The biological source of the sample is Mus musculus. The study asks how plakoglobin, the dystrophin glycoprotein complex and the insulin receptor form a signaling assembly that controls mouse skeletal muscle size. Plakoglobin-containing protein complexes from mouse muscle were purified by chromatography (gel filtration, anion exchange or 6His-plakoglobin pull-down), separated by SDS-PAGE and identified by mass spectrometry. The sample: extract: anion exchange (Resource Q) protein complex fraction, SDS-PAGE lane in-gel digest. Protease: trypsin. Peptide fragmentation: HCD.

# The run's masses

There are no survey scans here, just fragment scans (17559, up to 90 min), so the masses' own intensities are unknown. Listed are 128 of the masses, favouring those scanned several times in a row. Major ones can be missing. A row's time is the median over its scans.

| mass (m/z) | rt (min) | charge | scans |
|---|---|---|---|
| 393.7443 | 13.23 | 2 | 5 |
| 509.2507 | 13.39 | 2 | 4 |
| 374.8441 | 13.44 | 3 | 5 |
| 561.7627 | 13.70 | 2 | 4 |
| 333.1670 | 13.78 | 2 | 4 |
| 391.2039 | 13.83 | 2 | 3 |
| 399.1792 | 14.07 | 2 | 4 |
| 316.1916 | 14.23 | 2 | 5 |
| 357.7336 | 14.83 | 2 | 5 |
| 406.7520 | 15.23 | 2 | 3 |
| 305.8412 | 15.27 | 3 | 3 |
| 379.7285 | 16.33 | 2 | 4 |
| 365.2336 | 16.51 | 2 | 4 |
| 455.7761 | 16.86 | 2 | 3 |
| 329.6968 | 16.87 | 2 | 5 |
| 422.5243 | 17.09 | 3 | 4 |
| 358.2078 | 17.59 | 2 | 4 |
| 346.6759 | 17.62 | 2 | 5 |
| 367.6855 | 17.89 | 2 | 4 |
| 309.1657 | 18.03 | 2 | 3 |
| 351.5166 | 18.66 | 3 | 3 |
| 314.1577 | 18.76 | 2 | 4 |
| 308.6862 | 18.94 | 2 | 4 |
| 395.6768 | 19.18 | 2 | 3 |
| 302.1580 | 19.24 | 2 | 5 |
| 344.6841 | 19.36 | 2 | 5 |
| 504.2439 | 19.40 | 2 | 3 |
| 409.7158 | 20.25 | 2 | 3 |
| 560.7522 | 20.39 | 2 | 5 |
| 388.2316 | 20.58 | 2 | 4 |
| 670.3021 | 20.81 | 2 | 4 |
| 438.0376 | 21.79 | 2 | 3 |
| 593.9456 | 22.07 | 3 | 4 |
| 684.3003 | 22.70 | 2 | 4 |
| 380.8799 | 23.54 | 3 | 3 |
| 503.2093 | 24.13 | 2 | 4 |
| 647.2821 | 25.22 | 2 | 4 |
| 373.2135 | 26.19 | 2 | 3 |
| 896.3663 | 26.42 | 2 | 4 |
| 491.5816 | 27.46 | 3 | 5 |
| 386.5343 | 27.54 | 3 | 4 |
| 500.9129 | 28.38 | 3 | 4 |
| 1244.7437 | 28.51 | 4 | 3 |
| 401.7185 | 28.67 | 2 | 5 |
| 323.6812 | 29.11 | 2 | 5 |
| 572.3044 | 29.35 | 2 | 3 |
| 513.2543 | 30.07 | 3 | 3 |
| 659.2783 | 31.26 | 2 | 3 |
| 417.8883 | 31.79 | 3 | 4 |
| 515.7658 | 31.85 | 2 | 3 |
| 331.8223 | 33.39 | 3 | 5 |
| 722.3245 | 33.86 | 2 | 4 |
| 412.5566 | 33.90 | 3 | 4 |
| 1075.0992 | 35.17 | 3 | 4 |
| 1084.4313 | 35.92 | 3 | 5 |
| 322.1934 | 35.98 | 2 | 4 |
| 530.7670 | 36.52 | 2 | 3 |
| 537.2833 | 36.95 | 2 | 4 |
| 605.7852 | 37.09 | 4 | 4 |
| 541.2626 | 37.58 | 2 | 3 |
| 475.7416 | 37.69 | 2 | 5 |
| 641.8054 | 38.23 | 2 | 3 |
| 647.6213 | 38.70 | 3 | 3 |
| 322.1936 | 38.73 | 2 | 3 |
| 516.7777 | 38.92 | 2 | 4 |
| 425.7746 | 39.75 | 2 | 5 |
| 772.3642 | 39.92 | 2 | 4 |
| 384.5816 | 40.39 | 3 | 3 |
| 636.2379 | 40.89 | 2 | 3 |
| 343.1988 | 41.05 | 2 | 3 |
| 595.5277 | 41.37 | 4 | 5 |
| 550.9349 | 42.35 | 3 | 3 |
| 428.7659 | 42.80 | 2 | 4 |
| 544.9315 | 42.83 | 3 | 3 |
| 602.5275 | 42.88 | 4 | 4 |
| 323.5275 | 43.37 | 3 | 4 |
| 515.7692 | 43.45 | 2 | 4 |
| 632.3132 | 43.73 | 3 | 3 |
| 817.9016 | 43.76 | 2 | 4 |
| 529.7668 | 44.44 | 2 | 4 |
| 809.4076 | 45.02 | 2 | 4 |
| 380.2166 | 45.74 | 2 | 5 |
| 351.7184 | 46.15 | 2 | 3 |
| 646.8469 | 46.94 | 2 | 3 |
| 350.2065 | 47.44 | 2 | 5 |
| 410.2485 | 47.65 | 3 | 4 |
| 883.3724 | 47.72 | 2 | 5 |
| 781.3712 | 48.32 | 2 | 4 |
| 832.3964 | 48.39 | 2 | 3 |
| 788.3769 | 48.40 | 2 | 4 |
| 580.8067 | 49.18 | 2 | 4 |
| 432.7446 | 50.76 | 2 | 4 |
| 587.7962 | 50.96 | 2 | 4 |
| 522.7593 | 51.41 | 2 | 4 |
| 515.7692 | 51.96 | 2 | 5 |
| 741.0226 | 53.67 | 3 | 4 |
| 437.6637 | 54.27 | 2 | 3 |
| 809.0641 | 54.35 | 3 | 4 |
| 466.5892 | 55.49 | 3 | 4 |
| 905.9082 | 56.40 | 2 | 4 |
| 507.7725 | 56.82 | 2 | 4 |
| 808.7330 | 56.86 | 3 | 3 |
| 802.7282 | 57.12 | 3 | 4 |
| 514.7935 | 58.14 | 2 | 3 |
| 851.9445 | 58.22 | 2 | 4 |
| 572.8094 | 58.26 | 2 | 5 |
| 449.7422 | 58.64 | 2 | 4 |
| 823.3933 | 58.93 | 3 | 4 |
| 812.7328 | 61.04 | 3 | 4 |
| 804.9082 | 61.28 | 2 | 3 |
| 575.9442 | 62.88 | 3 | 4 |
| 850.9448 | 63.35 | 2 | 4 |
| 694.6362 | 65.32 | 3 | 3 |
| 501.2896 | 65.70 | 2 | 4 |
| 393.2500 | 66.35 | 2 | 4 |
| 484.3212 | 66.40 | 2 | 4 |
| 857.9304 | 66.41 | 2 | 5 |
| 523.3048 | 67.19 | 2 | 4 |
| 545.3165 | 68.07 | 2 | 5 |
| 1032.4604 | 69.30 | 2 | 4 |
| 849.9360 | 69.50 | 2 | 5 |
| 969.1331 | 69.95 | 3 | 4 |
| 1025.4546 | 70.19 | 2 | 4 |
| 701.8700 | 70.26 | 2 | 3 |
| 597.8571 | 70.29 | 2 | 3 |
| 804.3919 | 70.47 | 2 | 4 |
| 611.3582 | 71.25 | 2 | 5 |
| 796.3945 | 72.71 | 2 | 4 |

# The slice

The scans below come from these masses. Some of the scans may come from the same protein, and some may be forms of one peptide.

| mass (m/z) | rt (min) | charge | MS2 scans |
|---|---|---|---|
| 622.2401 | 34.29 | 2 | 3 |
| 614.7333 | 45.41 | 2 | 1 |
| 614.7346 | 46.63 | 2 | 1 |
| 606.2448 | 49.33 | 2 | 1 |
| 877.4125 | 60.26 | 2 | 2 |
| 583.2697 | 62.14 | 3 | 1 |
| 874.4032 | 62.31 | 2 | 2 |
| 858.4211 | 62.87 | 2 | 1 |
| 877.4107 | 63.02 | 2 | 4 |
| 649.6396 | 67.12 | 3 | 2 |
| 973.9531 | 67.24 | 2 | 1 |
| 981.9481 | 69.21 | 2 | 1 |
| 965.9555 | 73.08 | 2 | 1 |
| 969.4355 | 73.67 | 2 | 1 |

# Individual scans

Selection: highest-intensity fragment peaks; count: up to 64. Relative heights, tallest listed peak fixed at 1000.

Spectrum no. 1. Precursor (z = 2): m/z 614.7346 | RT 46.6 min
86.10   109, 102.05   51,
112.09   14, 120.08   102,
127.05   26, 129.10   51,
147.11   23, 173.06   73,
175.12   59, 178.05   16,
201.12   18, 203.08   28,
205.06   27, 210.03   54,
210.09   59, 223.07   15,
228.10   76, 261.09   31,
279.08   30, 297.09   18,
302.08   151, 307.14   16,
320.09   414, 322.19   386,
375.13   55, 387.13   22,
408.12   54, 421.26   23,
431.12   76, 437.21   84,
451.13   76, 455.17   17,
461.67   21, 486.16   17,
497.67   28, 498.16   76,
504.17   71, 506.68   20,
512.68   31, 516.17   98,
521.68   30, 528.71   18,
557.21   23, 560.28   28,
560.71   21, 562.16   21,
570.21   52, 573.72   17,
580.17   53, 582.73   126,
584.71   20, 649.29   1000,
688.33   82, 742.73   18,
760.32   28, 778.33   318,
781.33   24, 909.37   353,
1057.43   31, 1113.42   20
Putative IDs:
* N(+0.98)GM(+15.99)MEPDDFR: 99%
Assignments: 102.05 = imm. E | 112.09 = imm. R-NH3 | 120.08 = imm. F | 173.06 = b2 | 175.12 = y1 | 205.06 = internal-GM(+15.99) | 261.09 = internal-ME | 279.08 = internal-M(+15.99)M | 302.08 = b3-H2O | 320.09 = b3 | 322.19 = y2 | 387.13 = b4-CH4SO | 408.12 = internal-M(+15.99)ME | 437.21 = y3 | 451.13 = b4 | 516.17 = b5-CH4SO | 528.71 = y8(2+) | 562.16 = b5-H2O | 580.17 = b5 | 582.73 = prec-CH4SO(2+) | 649.29 = y5 | 760.32 = y6-H2O | 778.33 = y6 | 909.37 = y7 | 1113.42 = y9

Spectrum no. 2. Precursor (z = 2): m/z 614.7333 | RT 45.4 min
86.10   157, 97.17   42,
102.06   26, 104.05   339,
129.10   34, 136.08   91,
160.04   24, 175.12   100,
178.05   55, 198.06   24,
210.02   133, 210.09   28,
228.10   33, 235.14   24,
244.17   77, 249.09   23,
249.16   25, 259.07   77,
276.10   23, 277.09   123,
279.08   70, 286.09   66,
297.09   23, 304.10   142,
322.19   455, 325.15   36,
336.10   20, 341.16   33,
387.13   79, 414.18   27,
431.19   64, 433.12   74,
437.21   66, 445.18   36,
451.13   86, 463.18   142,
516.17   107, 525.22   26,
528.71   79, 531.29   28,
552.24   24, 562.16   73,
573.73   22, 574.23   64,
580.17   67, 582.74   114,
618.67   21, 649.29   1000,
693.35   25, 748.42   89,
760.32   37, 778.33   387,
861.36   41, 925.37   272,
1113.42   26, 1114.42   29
The same precursor as scan 1. A modification may sit on another residue here, which would move the fragments between the two sites. Shared peaks include that scan's b5, y1, y2, y3, y5, y6, y8(2+) and y9.
Putative IDs:
* N(+0.98)GMM(+15.99)EPDDFR: 99%
Assignments: 102.06 = imm. E | 104.05 = imm. M | 175.12 = y1 | 249.09 = internal-M(+15.99)E-CO | 259.07 = internal-M(+15.99)E-H2O | 276.10 = a3 | 277.09 = internal-M(+15.99)E | 279.08 = internal-MM(+15.99) | 286.09 = b3-H2O | 304.10 = b3 | 322.19 = y2 | 325.15 = y5(2+) | 336.10 = internal-GMM(+15.99) | 387.13 = b4-CH4SO | 431.19 = y7-CH4SO(2+) | 433.12 = b4-H2O | 437.21 = y3 | 451.13 = b4 | 463.18 = y7(2+) | 516.17 = b5-CH4SO | 528.71 = y8(2+) | 552.24 = y4 | 562.16 = b5-H2O | 580.17 = b5 | 582.74 = prec-CH4SO(2+) | 649.29 = y5 | 760.32 = y6-H2O | 778.33 = y6 | 925.37 = y7 | 1113.42 = y9 | 1114.42 = y9 13C

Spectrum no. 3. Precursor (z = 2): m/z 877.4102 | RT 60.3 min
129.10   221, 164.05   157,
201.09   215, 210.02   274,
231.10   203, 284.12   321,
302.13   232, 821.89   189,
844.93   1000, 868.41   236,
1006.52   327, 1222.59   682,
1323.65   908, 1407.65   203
Putative IDs:
* ETAETDTAEQVVAS(+27.99)FK: 35%
* another sequence or form: 65%
Assignments: 129.10 = y1-H2O | 201.09 = internal-AE | 231.10 = b2 | 284.12 = b3-H2O | 302.13 = b3 | 868.41 = prec-H2O(2+) | 1006.52 = y9 | 1222.59 = y11 | 1323.65 = y12

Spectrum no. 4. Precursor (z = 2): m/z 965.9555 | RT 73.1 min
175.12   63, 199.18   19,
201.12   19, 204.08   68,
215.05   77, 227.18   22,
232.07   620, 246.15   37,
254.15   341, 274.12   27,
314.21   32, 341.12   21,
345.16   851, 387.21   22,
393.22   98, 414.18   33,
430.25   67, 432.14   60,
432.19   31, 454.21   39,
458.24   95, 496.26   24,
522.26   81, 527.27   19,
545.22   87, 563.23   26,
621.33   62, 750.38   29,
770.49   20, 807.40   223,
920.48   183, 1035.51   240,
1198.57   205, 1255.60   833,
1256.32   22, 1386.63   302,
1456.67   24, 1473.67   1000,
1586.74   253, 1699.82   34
Putative IDs:
* AC(+57.02)LISMGYDLGEVEFAR: 99%
Assignments: 175.12 = y1 | 199.18 = internal-LI-CO | 201.12 = internal-IS | 204.08 = a2 | 227.18 = internal-LI | 232.07 = b2 | 246.15 = y2 | 274.12 = internal-C(+57.02)L | 314.21 = internal-LIS | 345.16 = b3 | 387.21 = internal-C(+57.02)LI | 393.22 = y3 | 430.25 = a4 | 458.24 = b4 | 522.26 = y4 | 527.27 = b5-H2O | 621.33 = y5 | 750.38 = y6 | 807.40 = y7 | 920.48 = y8 | 1035.51 = y9 | 1198.57 = y10 | 1255.60 = y11 | 1386.63 = y12 | 1473.67 = y13 | 1586.74 = y14 | 1699.82 = y15

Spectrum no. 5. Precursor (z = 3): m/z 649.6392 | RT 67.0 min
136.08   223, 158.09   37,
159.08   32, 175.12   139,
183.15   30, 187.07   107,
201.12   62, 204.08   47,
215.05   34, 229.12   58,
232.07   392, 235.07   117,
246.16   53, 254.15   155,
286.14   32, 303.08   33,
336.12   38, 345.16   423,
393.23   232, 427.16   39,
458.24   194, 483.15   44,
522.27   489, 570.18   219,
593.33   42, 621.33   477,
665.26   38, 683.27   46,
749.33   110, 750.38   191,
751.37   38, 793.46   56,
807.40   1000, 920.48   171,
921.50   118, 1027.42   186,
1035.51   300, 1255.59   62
Relative to scan 4, the neutral mass is about 16.00 Da heavier. Shared peaks include that scan's y3, y4, y5, y6, y7, y8, y9 and y11.
Putative IDs:
* AC(+57.02)LISM(+15.99)GYDLGEVEFAR: 99%
Assignments: 136.08 = imm. Y | 158.09 = y1-NH3 | 159.08 = internal-GE-CO | 175.12 = y1 | 187.07 = internal-GE | 201.12 = internal-IS | 204.08 = a2 | 229.12 = internal-DL | 232.07 = b2 | 235.07 = internal-SM(+15.99) | 246.16 = y2 | 286.14 = internal-DLG | 336.12 = internal-GYD | 345.16 = b3 | 393.23 = y3 | 458.24 = b4 | 483.15 = internal-M(+15.99)GYD | 522.27 = y4 | 621.33 = y5 | 749.33 = b7 | 750.38 = y6 | 807.40 = y7 | 920.48 = y8 | 1027.42 = b9 | 1035.51 = y9 | 1255.59 = y11

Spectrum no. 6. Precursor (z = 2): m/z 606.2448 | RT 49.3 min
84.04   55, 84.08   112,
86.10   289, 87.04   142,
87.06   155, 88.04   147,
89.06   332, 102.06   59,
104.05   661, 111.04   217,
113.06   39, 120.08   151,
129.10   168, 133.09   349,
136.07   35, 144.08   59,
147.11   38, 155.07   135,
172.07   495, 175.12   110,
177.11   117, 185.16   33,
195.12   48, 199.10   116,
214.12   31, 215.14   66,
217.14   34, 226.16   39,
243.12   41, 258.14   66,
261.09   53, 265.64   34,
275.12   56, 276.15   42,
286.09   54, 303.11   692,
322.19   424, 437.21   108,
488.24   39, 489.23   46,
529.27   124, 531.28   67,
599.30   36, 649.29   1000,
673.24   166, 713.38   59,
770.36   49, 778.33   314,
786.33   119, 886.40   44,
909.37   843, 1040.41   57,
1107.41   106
Compared with scan 2, the neutral mass is about 16.98 Da lighter. Recurring here: that scan's y1, y2, y3, y5 and y6.
Putative IDs:
* NGMMEPDDFR: 99%
Assignments: 84.04 = imm. E-H2O | 87.06 = a1 | 88.04 = imm. D | 102.06 = imm. E | 104.05 = imm. M | 120.08 = imm. F | 144.08 = a2 | 172.07 = b2 | 175.12 = y1 | 261.09 = internal-ME | 275.12 = a3 | 286.09 = b3-NH3 | 303.11 = b3 | 322.19 = y2 | 437.21 = y3 | 649.29 = y5 | 778.33 = y6 | 909.37 = y7 | 1040.41 = y8

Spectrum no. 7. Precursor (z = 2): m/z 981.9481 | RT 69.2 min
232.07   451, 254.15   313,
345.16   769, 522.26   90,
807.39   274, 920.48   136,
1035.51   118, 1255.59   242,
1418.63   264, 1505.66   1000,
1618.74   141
Relative to scan 4, this peptide measures about 31.99 Da heavier. Shared peaks include scan 4's b2, b3, y4, y7, y8, y9 and y11. Shifted by that mass: that scan's y12 to 1418.63, y13 to 1505.66, y14 to 1618.74.
Putative IDs:
* AC(+57.02)LISM(+31.99)GYDLGEVEFAR: 90%
Assignments: 232.07 = b2 | 345.16 = b3 | 522.26 = y4 | 807.39 = y7 | 920.48 = y8 | 1035.51 = y9 | 1255.59 = y11 | 1418.63 = y12 | 1505.66 = y13 | 1618.74 = y14

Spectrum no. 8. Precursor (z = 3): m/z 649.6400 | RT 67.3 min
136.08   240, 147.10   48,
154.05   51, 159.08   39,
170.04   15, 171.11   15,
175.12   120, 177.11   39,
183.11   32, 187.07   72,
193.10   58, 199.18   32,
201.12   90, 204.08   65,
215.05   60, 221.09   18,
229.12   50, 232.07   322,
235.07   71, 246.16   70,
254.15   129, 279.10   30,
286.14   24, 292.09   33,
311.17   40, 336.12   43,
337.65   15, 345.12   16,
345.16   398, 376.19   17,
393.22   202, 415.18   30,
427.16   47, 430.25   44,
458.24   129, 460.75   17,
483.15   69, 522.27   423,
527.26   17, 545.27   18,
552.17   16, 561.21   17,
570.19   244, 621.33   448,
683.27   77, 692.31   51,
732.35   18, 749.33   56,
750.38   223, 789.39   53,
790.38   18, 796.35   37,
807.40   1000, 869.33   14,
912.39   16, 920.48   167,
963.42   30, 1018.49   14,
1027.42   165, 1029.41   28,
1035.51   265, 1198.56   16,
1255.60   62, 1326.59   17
The same precursor as scan 5 and at about the same time. Recurring here: that scan's y2, y3, y4, y5, y6, y7, y8 and y9.
Putative IDs:
* AC(+57.02)LISM(+15.99)GYDLGEVEFAR: 99%
Assignments: 136.08 = imm. Y | 159.08 = internal-GE-CO | 171.11 = internal-LG | 175.12 = y1 | 183.11 = internal-IS-H2O | 187.07 = internal-GE | 193.10 = internal-GY-CO | 201.12 = internal-IS | 204.08 = a2 | 221.09 = internal-GY | 229.12 = internal-DL | 232.07 = b2 | 235.07 = internal-SM(+15.99) | 246.16 = y2 | 279.10 = internal-YD | 286.14 = internal-DLG | 292.09 = internal-SM(+15.99)G | 311.17 = y5(2+) | 336.12 = internal-GYD | 345.16 = b3 | 376.19 = y3-NH3 | 393.22 = y3 | 415.18 = internal-DLGE | 430.25 = a4 | 458.24 = b4 | 460.75 = y8(2+) | 483.15 = internal-M(+15.99)GYD | 522.27 = y4 | 527.26 = b5-H2O | 545.27 = b5 | 621.33 = y5 | 692.31 = b6 | 749.33 = b7 | 750.38 = y6 | 789.39 = y7-H2O | 790.38 = y7-NH3 | 807.40 = y7 | 912.39 = b8 | 920.48 = y8 | 963.42 = b9-CH4SO | 1027.42 = b9 | 1035.51 = y9 | 1198.56 = y10

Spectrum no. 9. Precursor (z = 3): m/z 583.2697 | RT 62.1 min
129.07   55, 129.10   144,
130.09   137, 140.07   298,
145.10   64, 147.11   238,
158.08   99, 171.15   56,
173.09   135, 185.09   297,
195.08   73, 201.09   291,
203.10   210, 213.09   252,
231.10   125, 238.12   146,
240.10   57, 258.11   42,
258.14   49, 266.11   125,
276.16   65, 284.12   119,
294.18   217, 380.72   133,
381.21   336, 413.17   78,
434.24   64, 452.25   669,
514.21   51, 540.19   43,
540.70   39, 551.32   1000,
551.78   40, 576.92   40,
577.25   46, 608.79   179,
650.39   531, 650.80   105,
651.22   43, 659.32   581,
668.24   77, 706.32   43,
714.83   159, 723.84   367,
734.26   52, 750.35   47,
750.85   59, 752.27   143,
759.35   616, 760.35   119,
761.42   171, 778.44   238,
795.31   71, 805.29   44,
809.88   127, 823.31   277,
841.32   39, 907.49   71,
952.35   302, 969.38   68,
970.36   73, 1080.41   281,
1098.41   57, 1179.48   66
Putative IDs:
* ETAETDTAEQVVASFK and a sodium ion in place of a proton (+21.982 Da), position not fixed by the fragments: 90%
Assignments: 129.10 = y1-H2O | 130.09 = y1-NH3 | 145.10 = internal-TA-CO | 147.11 = y1 | 173.09 = internal-TA | 201.09 = internal-AE | 203.10 = a2 | 213.09 = b2-H2O | 231.10 = b2 | 240.10 = internal-EQ-H2O | 258.11 = internal-EQ | 258.14 = internal-VAS | 276.16 = y5(2+) | 284.12 = b3-H2O | 294.18 = y2 | 380.72 = y7-H2O(2+) | 381.21 = y3 | 413.17 = b4-H2O | 434.24 = y4-H2O | 452.25 = y4 | 514.21 = b5-H2O | 551.32 = y5 | 608.79 = y11(2+) | 650.39 = y6 | 650.80 = y12-NH3(2+) | 651.22 = b6-H2O | 659.32 = y12(2+) | 714.83 = y13-H2O(2+) | 723.84 = y13(2+) | 750.35 = y14-H2O(2+) | 750.85 = y14-NH3(2+) | 752.27 = b7-H2O | 759.35 = y14(2+) | 761.42 = y7-NH3 | 778.44 = y7 | 809.88 = y15(2+) | 823.31 = b8-H2O | 841.32 = b8 | 907.49 = y8 | 952.35 = b9-H2O | 970.36 = b9 | 1080.41 = b10-H2O | 1098.41 = b10 | 1179.48 = b11-H2O

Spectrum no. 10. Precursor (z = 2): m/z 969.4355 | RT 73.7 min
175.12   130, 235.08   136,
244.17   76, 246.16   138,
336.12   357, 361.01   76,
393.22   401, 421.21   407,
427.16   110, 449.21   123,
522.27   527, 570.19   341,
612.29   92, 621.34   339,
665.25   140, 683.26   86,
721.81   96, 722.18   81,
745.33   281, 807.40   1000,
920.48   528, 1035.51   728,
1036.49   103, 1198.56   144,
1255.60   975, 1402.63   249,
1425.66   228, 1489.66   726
Compared with scan 5, this peptide measures about 9.04 Da lighter. Recurring here: scan 5's y2, y3, y4, y5, y7, y8, y9 and y11. Moved by the same mass: scan 5's b3 to 336.12, b4 to 449.21.
Putative IDs:
* AC(+47.98)LISM(+15.99)GYDLGEVEFAR: 85%
* another sequence or form: 15%
Assignments: 175.12 = y1 | 235.08 = internal-SM(+15.99) | 246.16 = y2 | 336.12 = b3 | 393.22 = y3 | 421.21 = a4 | 449.21 = b4 | 522.27 = y4 | 621.34 = y5 | 665.25 = b6-H2O | 745.33 = y13(2+) | 807.40 = y7 | 920.48 = y8 | 1035.51 = y9 | 1198.56 = y10 | 1255.60 = y11 | 1402.63 = y12 | 1425.66 = y13-CH4SO | 1489.66 = y13

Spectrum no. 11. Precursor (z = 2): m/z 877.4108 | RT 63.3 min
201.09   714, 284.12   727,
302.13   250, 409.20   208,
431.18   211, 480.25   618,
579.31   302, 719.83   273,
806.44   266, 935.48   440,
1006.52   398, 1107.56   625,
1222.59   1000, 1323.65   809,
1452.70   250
Putative IDs:
* ETAETDTAEQVVAS(+27.99)FK: 85%
* another sequence or form: 15%
Assignments: 201.09 = internal-AE | 284.12 = b3-H2O | 302.13 = b3 | 409.20 = y3 | 431.18 = b4 | 480.25 = y4 | 579.31 = y5 | 806.44 = y7 | 935.48 = y8 | 1006.52 = y9 | 1107.56 = y10 | 1222.59 = y11 | 1323.65 = y12 | 1452.70 = y13

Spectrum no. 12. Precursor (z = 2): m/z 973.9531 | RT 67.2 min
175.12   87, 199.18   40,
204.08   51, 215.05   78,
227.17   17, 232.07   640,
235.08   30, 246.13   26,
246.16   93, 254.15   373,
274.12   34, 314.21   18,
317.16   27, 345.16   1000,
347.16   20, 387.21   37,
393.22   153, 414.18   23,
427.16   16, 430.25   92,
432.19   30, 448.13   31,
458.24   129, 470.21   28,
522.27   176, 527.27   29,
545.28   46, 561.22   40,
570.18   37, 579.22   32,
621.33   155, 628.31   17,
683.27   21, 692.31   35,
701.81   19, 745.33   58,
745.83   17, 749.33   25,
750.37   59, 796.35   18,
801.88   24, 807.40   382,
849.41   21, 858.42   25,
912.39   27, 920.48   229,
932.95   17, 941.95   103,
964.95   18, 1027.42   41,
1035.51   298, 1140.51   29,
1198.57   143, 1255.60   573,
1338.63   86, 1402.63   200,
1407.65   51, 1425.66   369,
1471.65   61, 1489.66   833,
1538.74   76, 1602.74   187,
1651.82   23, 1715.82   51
The same neutral mass as scan 5, in a different charge state and at about the same time. The peaks in common include scan 5's y3, y4, y5, y6, y7, y8, y9 and y11.
Putative IDs:
* AC(+57.02)LISM(+15.99)GYDLGEVEFAR: 99%
Assignments: 175.12 = y1 | 199.18 = internal-LI-CO | 204.08 = a2 | 227.17 = internal-LI | 232.07 = b2 | 235.08 = internal-SM(+15.99) | 246.13 = internal-C(+57.02)L-CO | 246.16 = y2 | 274.12 = internal-C(+57.02)L | 314.21 = internal-LIS | 317.16 = a3 | 345.16 = b3 | 393.22 = y3 | 430.25 = a4 | 458.24 = b4 | 522.27 = y4 | 527.27 = b5-H2O | 545.28 = b5 | 621.33 = y5 | 628.31 = b6-CH4SO | 692.31 = b6 | 701.81 = y12(2+) | 745.33 = y13(2+) | 749.33 = b7 | 750.37 = y6 | 801.88 = y14(2+) | 807.40 = y7 | 849.41 = y15-H2O(2+) | 858.42 = y15(2+) | 912.39 = b8 | 920.48 = y8 | 941.95 = prec-CH4SO(2+) | 964.95 = prec-H2O(2+) | 1027.42 = b9 | 1035.51 = y9 | 1140.51 = b10 | 1198.57 = y10 | 1255.60 = y11 | 1338.63 = y12-CH4SO | 1402.63 = y12 | 1425.66 = y13-CH4SO | 1471.65 = y13-H2O | 1489.66 = y13 | 1538.74 = y14-CH4SO | 1602.74 = y14 | 1651.82 = y15-CH4SO | 1715.82 = y15

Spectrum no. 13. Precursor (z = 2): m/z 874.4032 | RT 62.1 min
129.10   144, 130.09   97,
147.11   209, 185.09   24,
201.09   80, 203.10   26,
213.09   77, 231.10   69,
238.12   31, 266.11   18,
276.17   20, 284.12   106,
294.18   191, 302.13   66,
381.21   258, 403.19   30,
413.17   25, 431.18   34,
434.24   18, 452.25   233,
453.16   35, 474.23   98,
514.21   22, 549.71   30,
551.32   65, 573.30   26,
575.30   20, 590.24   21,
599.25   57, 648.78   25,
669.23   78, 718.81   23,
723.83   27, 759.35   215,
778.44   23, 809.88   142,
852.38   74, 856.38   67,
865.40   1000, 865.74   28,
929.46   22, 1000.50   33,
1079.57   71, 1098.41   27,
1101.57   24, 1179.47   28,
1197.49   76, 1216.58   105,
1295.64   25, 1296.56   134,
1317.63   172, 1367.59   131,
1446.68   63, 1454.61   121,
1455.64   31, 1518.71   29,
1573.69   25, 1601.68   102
The same neutral mass as scan 9, at another charge and at about the same time. A modification may sit on another residue here, which would move the fragments between the two sites. Recurring here: that scan's y2, y3, y4, y5, y7, y13(2+), y14(2+) and y15(2+).
Putative IDs:
* ETAETDTAEQVVASFK + a sodium ion in place of a proton (+21.982 Da) (site open): 90%
Assignments: 129.10 = y1-H2O | 130.09 = y1-NH3 | 147.11 = y1 | 201.09 = internal-AE | 203.10 = a2 | 213.09 = b2-H2O | 231.10 = b2 | 276.17 = y2-H2O | 284.12 = b3-H2O | 294.18 = y2 | 302.13 = b3 | 381.21 = y3 | 413.17 = b4-H2O | 431.18 = b4 | 434.24 = y4-H2O | 452.25 = y4 | 514.21 = b5-H2O | 551.32 = y5 | 723.83 = y13(2+) | 759.35 = y14(2+) | 778.44 = y7 | 809.88 = y15(2+) | 865.40 = prec-H2O(2+) | 929.46 = y8 | 1000.50 = y9 | 1098.41 = b10 | 1101.57 = y10 | 1179.47 = b11-H2O | 1197.49 = b11 | 1216.58 = y11 | 1296.56 = b12 | 1317.63 = y12 | 1367.59 = b13 | 1446.68 = y13 | 1454.61 = b14 | 1573.69 = a15 | 1601.68 = b15

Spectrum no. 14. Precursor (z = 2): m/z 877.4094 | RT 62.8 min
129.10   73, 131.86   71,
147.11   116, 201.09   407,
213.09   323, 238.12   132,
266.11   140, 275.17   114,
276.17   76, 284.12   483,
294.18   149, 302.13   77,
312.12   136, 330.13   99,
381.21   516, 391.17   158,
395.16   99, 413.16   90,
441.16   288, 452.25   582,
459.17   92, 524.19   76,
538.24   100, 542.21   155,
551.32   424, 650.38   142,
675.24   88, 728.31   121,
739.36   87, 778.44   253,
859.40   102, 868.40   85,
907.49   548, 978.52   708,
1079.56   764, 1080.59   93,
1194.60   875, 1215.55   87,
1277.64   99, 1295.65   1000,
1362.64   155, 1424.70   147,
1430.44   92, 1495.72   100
Against scan 13, this peptide measures about 6.01 Da heavier. Recurring here: scan 13's y1, y2, y3, y4, y5 and y7.
Putative IDs:
* ET(+27.99)AETDTAEQVVASFK: 50%
* (+27.99)-ETAETDTAEQVVASFK: 5%
* another sequence or form: 45%
The fragments leave the site open.
Assignments for the leading candidate: 129.10 = y1-H2O | 147.11 = y1 | 201.09 = internal-T(+27.99)A | 276.17 = y2-H2O | 294.18 = y2 | 302.13 = a3 | 312.12 = b3-H2O | 330.13 = b3 | 381.21 = y3 | 441.16 = b4-H2O | 452.25 = y4 | 459.17 = b4 | 542.21 = b5-H2O | 551.32 = y5 | 650.38 = y6 | 675.24 = b6 | 739.36 = y14-H2O(2+) | 778.44 = y7 | 868.40 = prec-H2O(2+) | 907.49 = y8 | 978.52 = y9 | 1079.56 = y10 | 1194.60 = y11 | 1277.64 = y12-H2O | 1295.65 = y12 | 1424.70 = y13 | 1495.72 = y14

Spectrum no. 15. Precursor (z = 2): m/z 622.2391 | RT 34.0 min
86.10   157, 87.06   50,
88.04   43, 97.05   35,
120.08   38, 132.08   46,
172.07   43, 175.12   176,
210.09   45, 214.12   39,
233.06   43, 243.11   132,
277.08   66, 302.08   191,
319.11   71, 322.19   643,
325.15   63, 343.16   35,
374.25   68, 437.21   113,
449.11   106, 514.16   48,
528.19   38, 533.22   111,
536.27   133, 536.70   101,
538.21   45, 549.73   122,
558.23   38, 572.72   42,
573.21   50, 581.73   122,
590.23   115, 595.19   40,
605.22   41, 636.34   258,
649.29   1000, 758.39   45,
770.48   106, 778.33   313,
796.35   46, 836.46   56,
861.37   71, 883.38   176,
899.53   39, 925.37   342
Relative to scan 1, this peptide measures about 15.01 Da heavier. Shared peaks include that scan's y1, y2, y3, y5 and y6. Shifted by that mass: that scan's b5 to 595.19.
Putative IDs:
* NGM(+15.99)M(+15.99)EPDDFR: 99%
Assignments: 87.06 = a1 | 88.04 = imm. D | 120.08 = imm. F | 172.07 = b2 | 175.12 = y1 | 277.08 = internal-M(+15.99)E | 302.08 = b3-NH3 | 319.11 = b3 | 322.19 = y2 | 325.15 = y5(2+) | 437.21 = y3 | 449.11 = b4-NH3 | 528.19 = y8-NH3(2+) | 536.70 = y8(2+) | 595.19 = b5 | 649.29 = y5 | 778.33 = y6 | 861.37 = y7-CH4SO | 925.37 = y7

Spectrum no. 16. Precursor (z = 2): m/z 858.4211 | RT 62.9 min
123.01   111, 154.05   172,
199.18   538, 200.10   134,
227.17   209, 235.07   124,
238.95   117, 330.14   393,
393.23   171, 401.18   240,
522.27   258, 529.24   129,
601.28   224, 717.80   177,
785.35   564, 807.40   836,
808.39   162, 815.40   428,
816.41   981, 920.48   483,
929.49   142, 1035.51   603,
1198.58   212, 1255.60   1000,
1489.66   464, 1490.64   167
Against scan 12, this peptide measures about 231.06 Da lighter. Recurring here: scan 12's y3, y4, y7, y8, y9, y10, y11 and y13. Shifted by that mass: scan 12's b4 to 227.17 (b2 here).
Putative IDs:
* LISM(+15.99)GYDLGEVEFAR: 99%
Assignments: 199.18 = a2 | 227.17 = b2 | 235.07 = internal-SM(+15.99) | 393.23 = y3 | 522.27 = y4 | 807.40 = y7 | 920.48 = y8 | 1035.51 = y9 | 1198.58 = y10 | 1255.60 = y11 | 1489.66 = y13

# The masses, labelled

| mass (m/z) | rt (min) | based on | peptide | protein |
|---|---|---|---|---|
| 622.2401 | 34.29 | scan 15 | NGM(+15.99)M(+15.99)EPDDFR | Actn3 |
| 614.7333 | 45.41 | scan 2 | N(+0.98)GMM(+15.99)EPDDFR | Actn3 |
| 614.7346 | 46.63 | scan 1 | N(+0.98)GM(+15.99)MEPDDFR | Actn3 |
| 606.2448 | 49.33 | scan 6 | NGMMEPDDFR | Actn3 |
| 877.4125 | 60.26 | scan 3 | ETAETDTAEQVVAS(+27.99)FK (only a guess) | Actn3, if the peptide is right |
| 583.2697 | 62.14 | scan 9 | ETAETDTAEQVVASFK + a sodium ion in place of a proton (+21.982 Da) (site open) | Actn3 |
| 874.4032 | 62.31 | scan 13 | ETAETDTAEQVVASFK, carrying a sodium ion in place of a proton (+21.982 Da) at an undetermined site | Actn3 |
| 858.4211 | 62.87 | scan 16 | LISM(+15.99)GYDLGEVEFAR | Actn3 |
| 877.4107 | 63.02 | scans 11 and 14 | ETAETDTAEQVVAS(+27.99)FK | Actn3 |
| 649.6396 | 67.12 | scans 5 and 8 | AC(+57.02)LISM(+15.99)GYDLGEVEFAR | Actn3 |
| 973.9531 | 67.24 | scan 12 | AC(+57.02)LISM(+15.99)GYDLGEVEFAR | Actn3 |
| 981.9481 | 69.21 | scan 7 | AC(+57.02)LISM(+31.99)GYDLGEVEFAR | Actn3 |
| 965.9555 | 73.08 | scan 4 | AC(+57.02)LISMGYDLGEVEFAR | Actn3 |
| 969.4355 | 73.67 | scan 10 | AC(+47.98)LISM(+15.99)GYDLGEVEFAR | Actn3 |

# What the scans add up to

- Scans 1, 2, 4, 5, 6, 7, 8, 9, 10, 11, 12, 13, 15 and 16: 4 peptides of Alpha-actinin-3 (Actn3, O88990). These scans cover residues 776-802 and 827-842 of its 900 residues. Scans 3 and 14 may belong here too.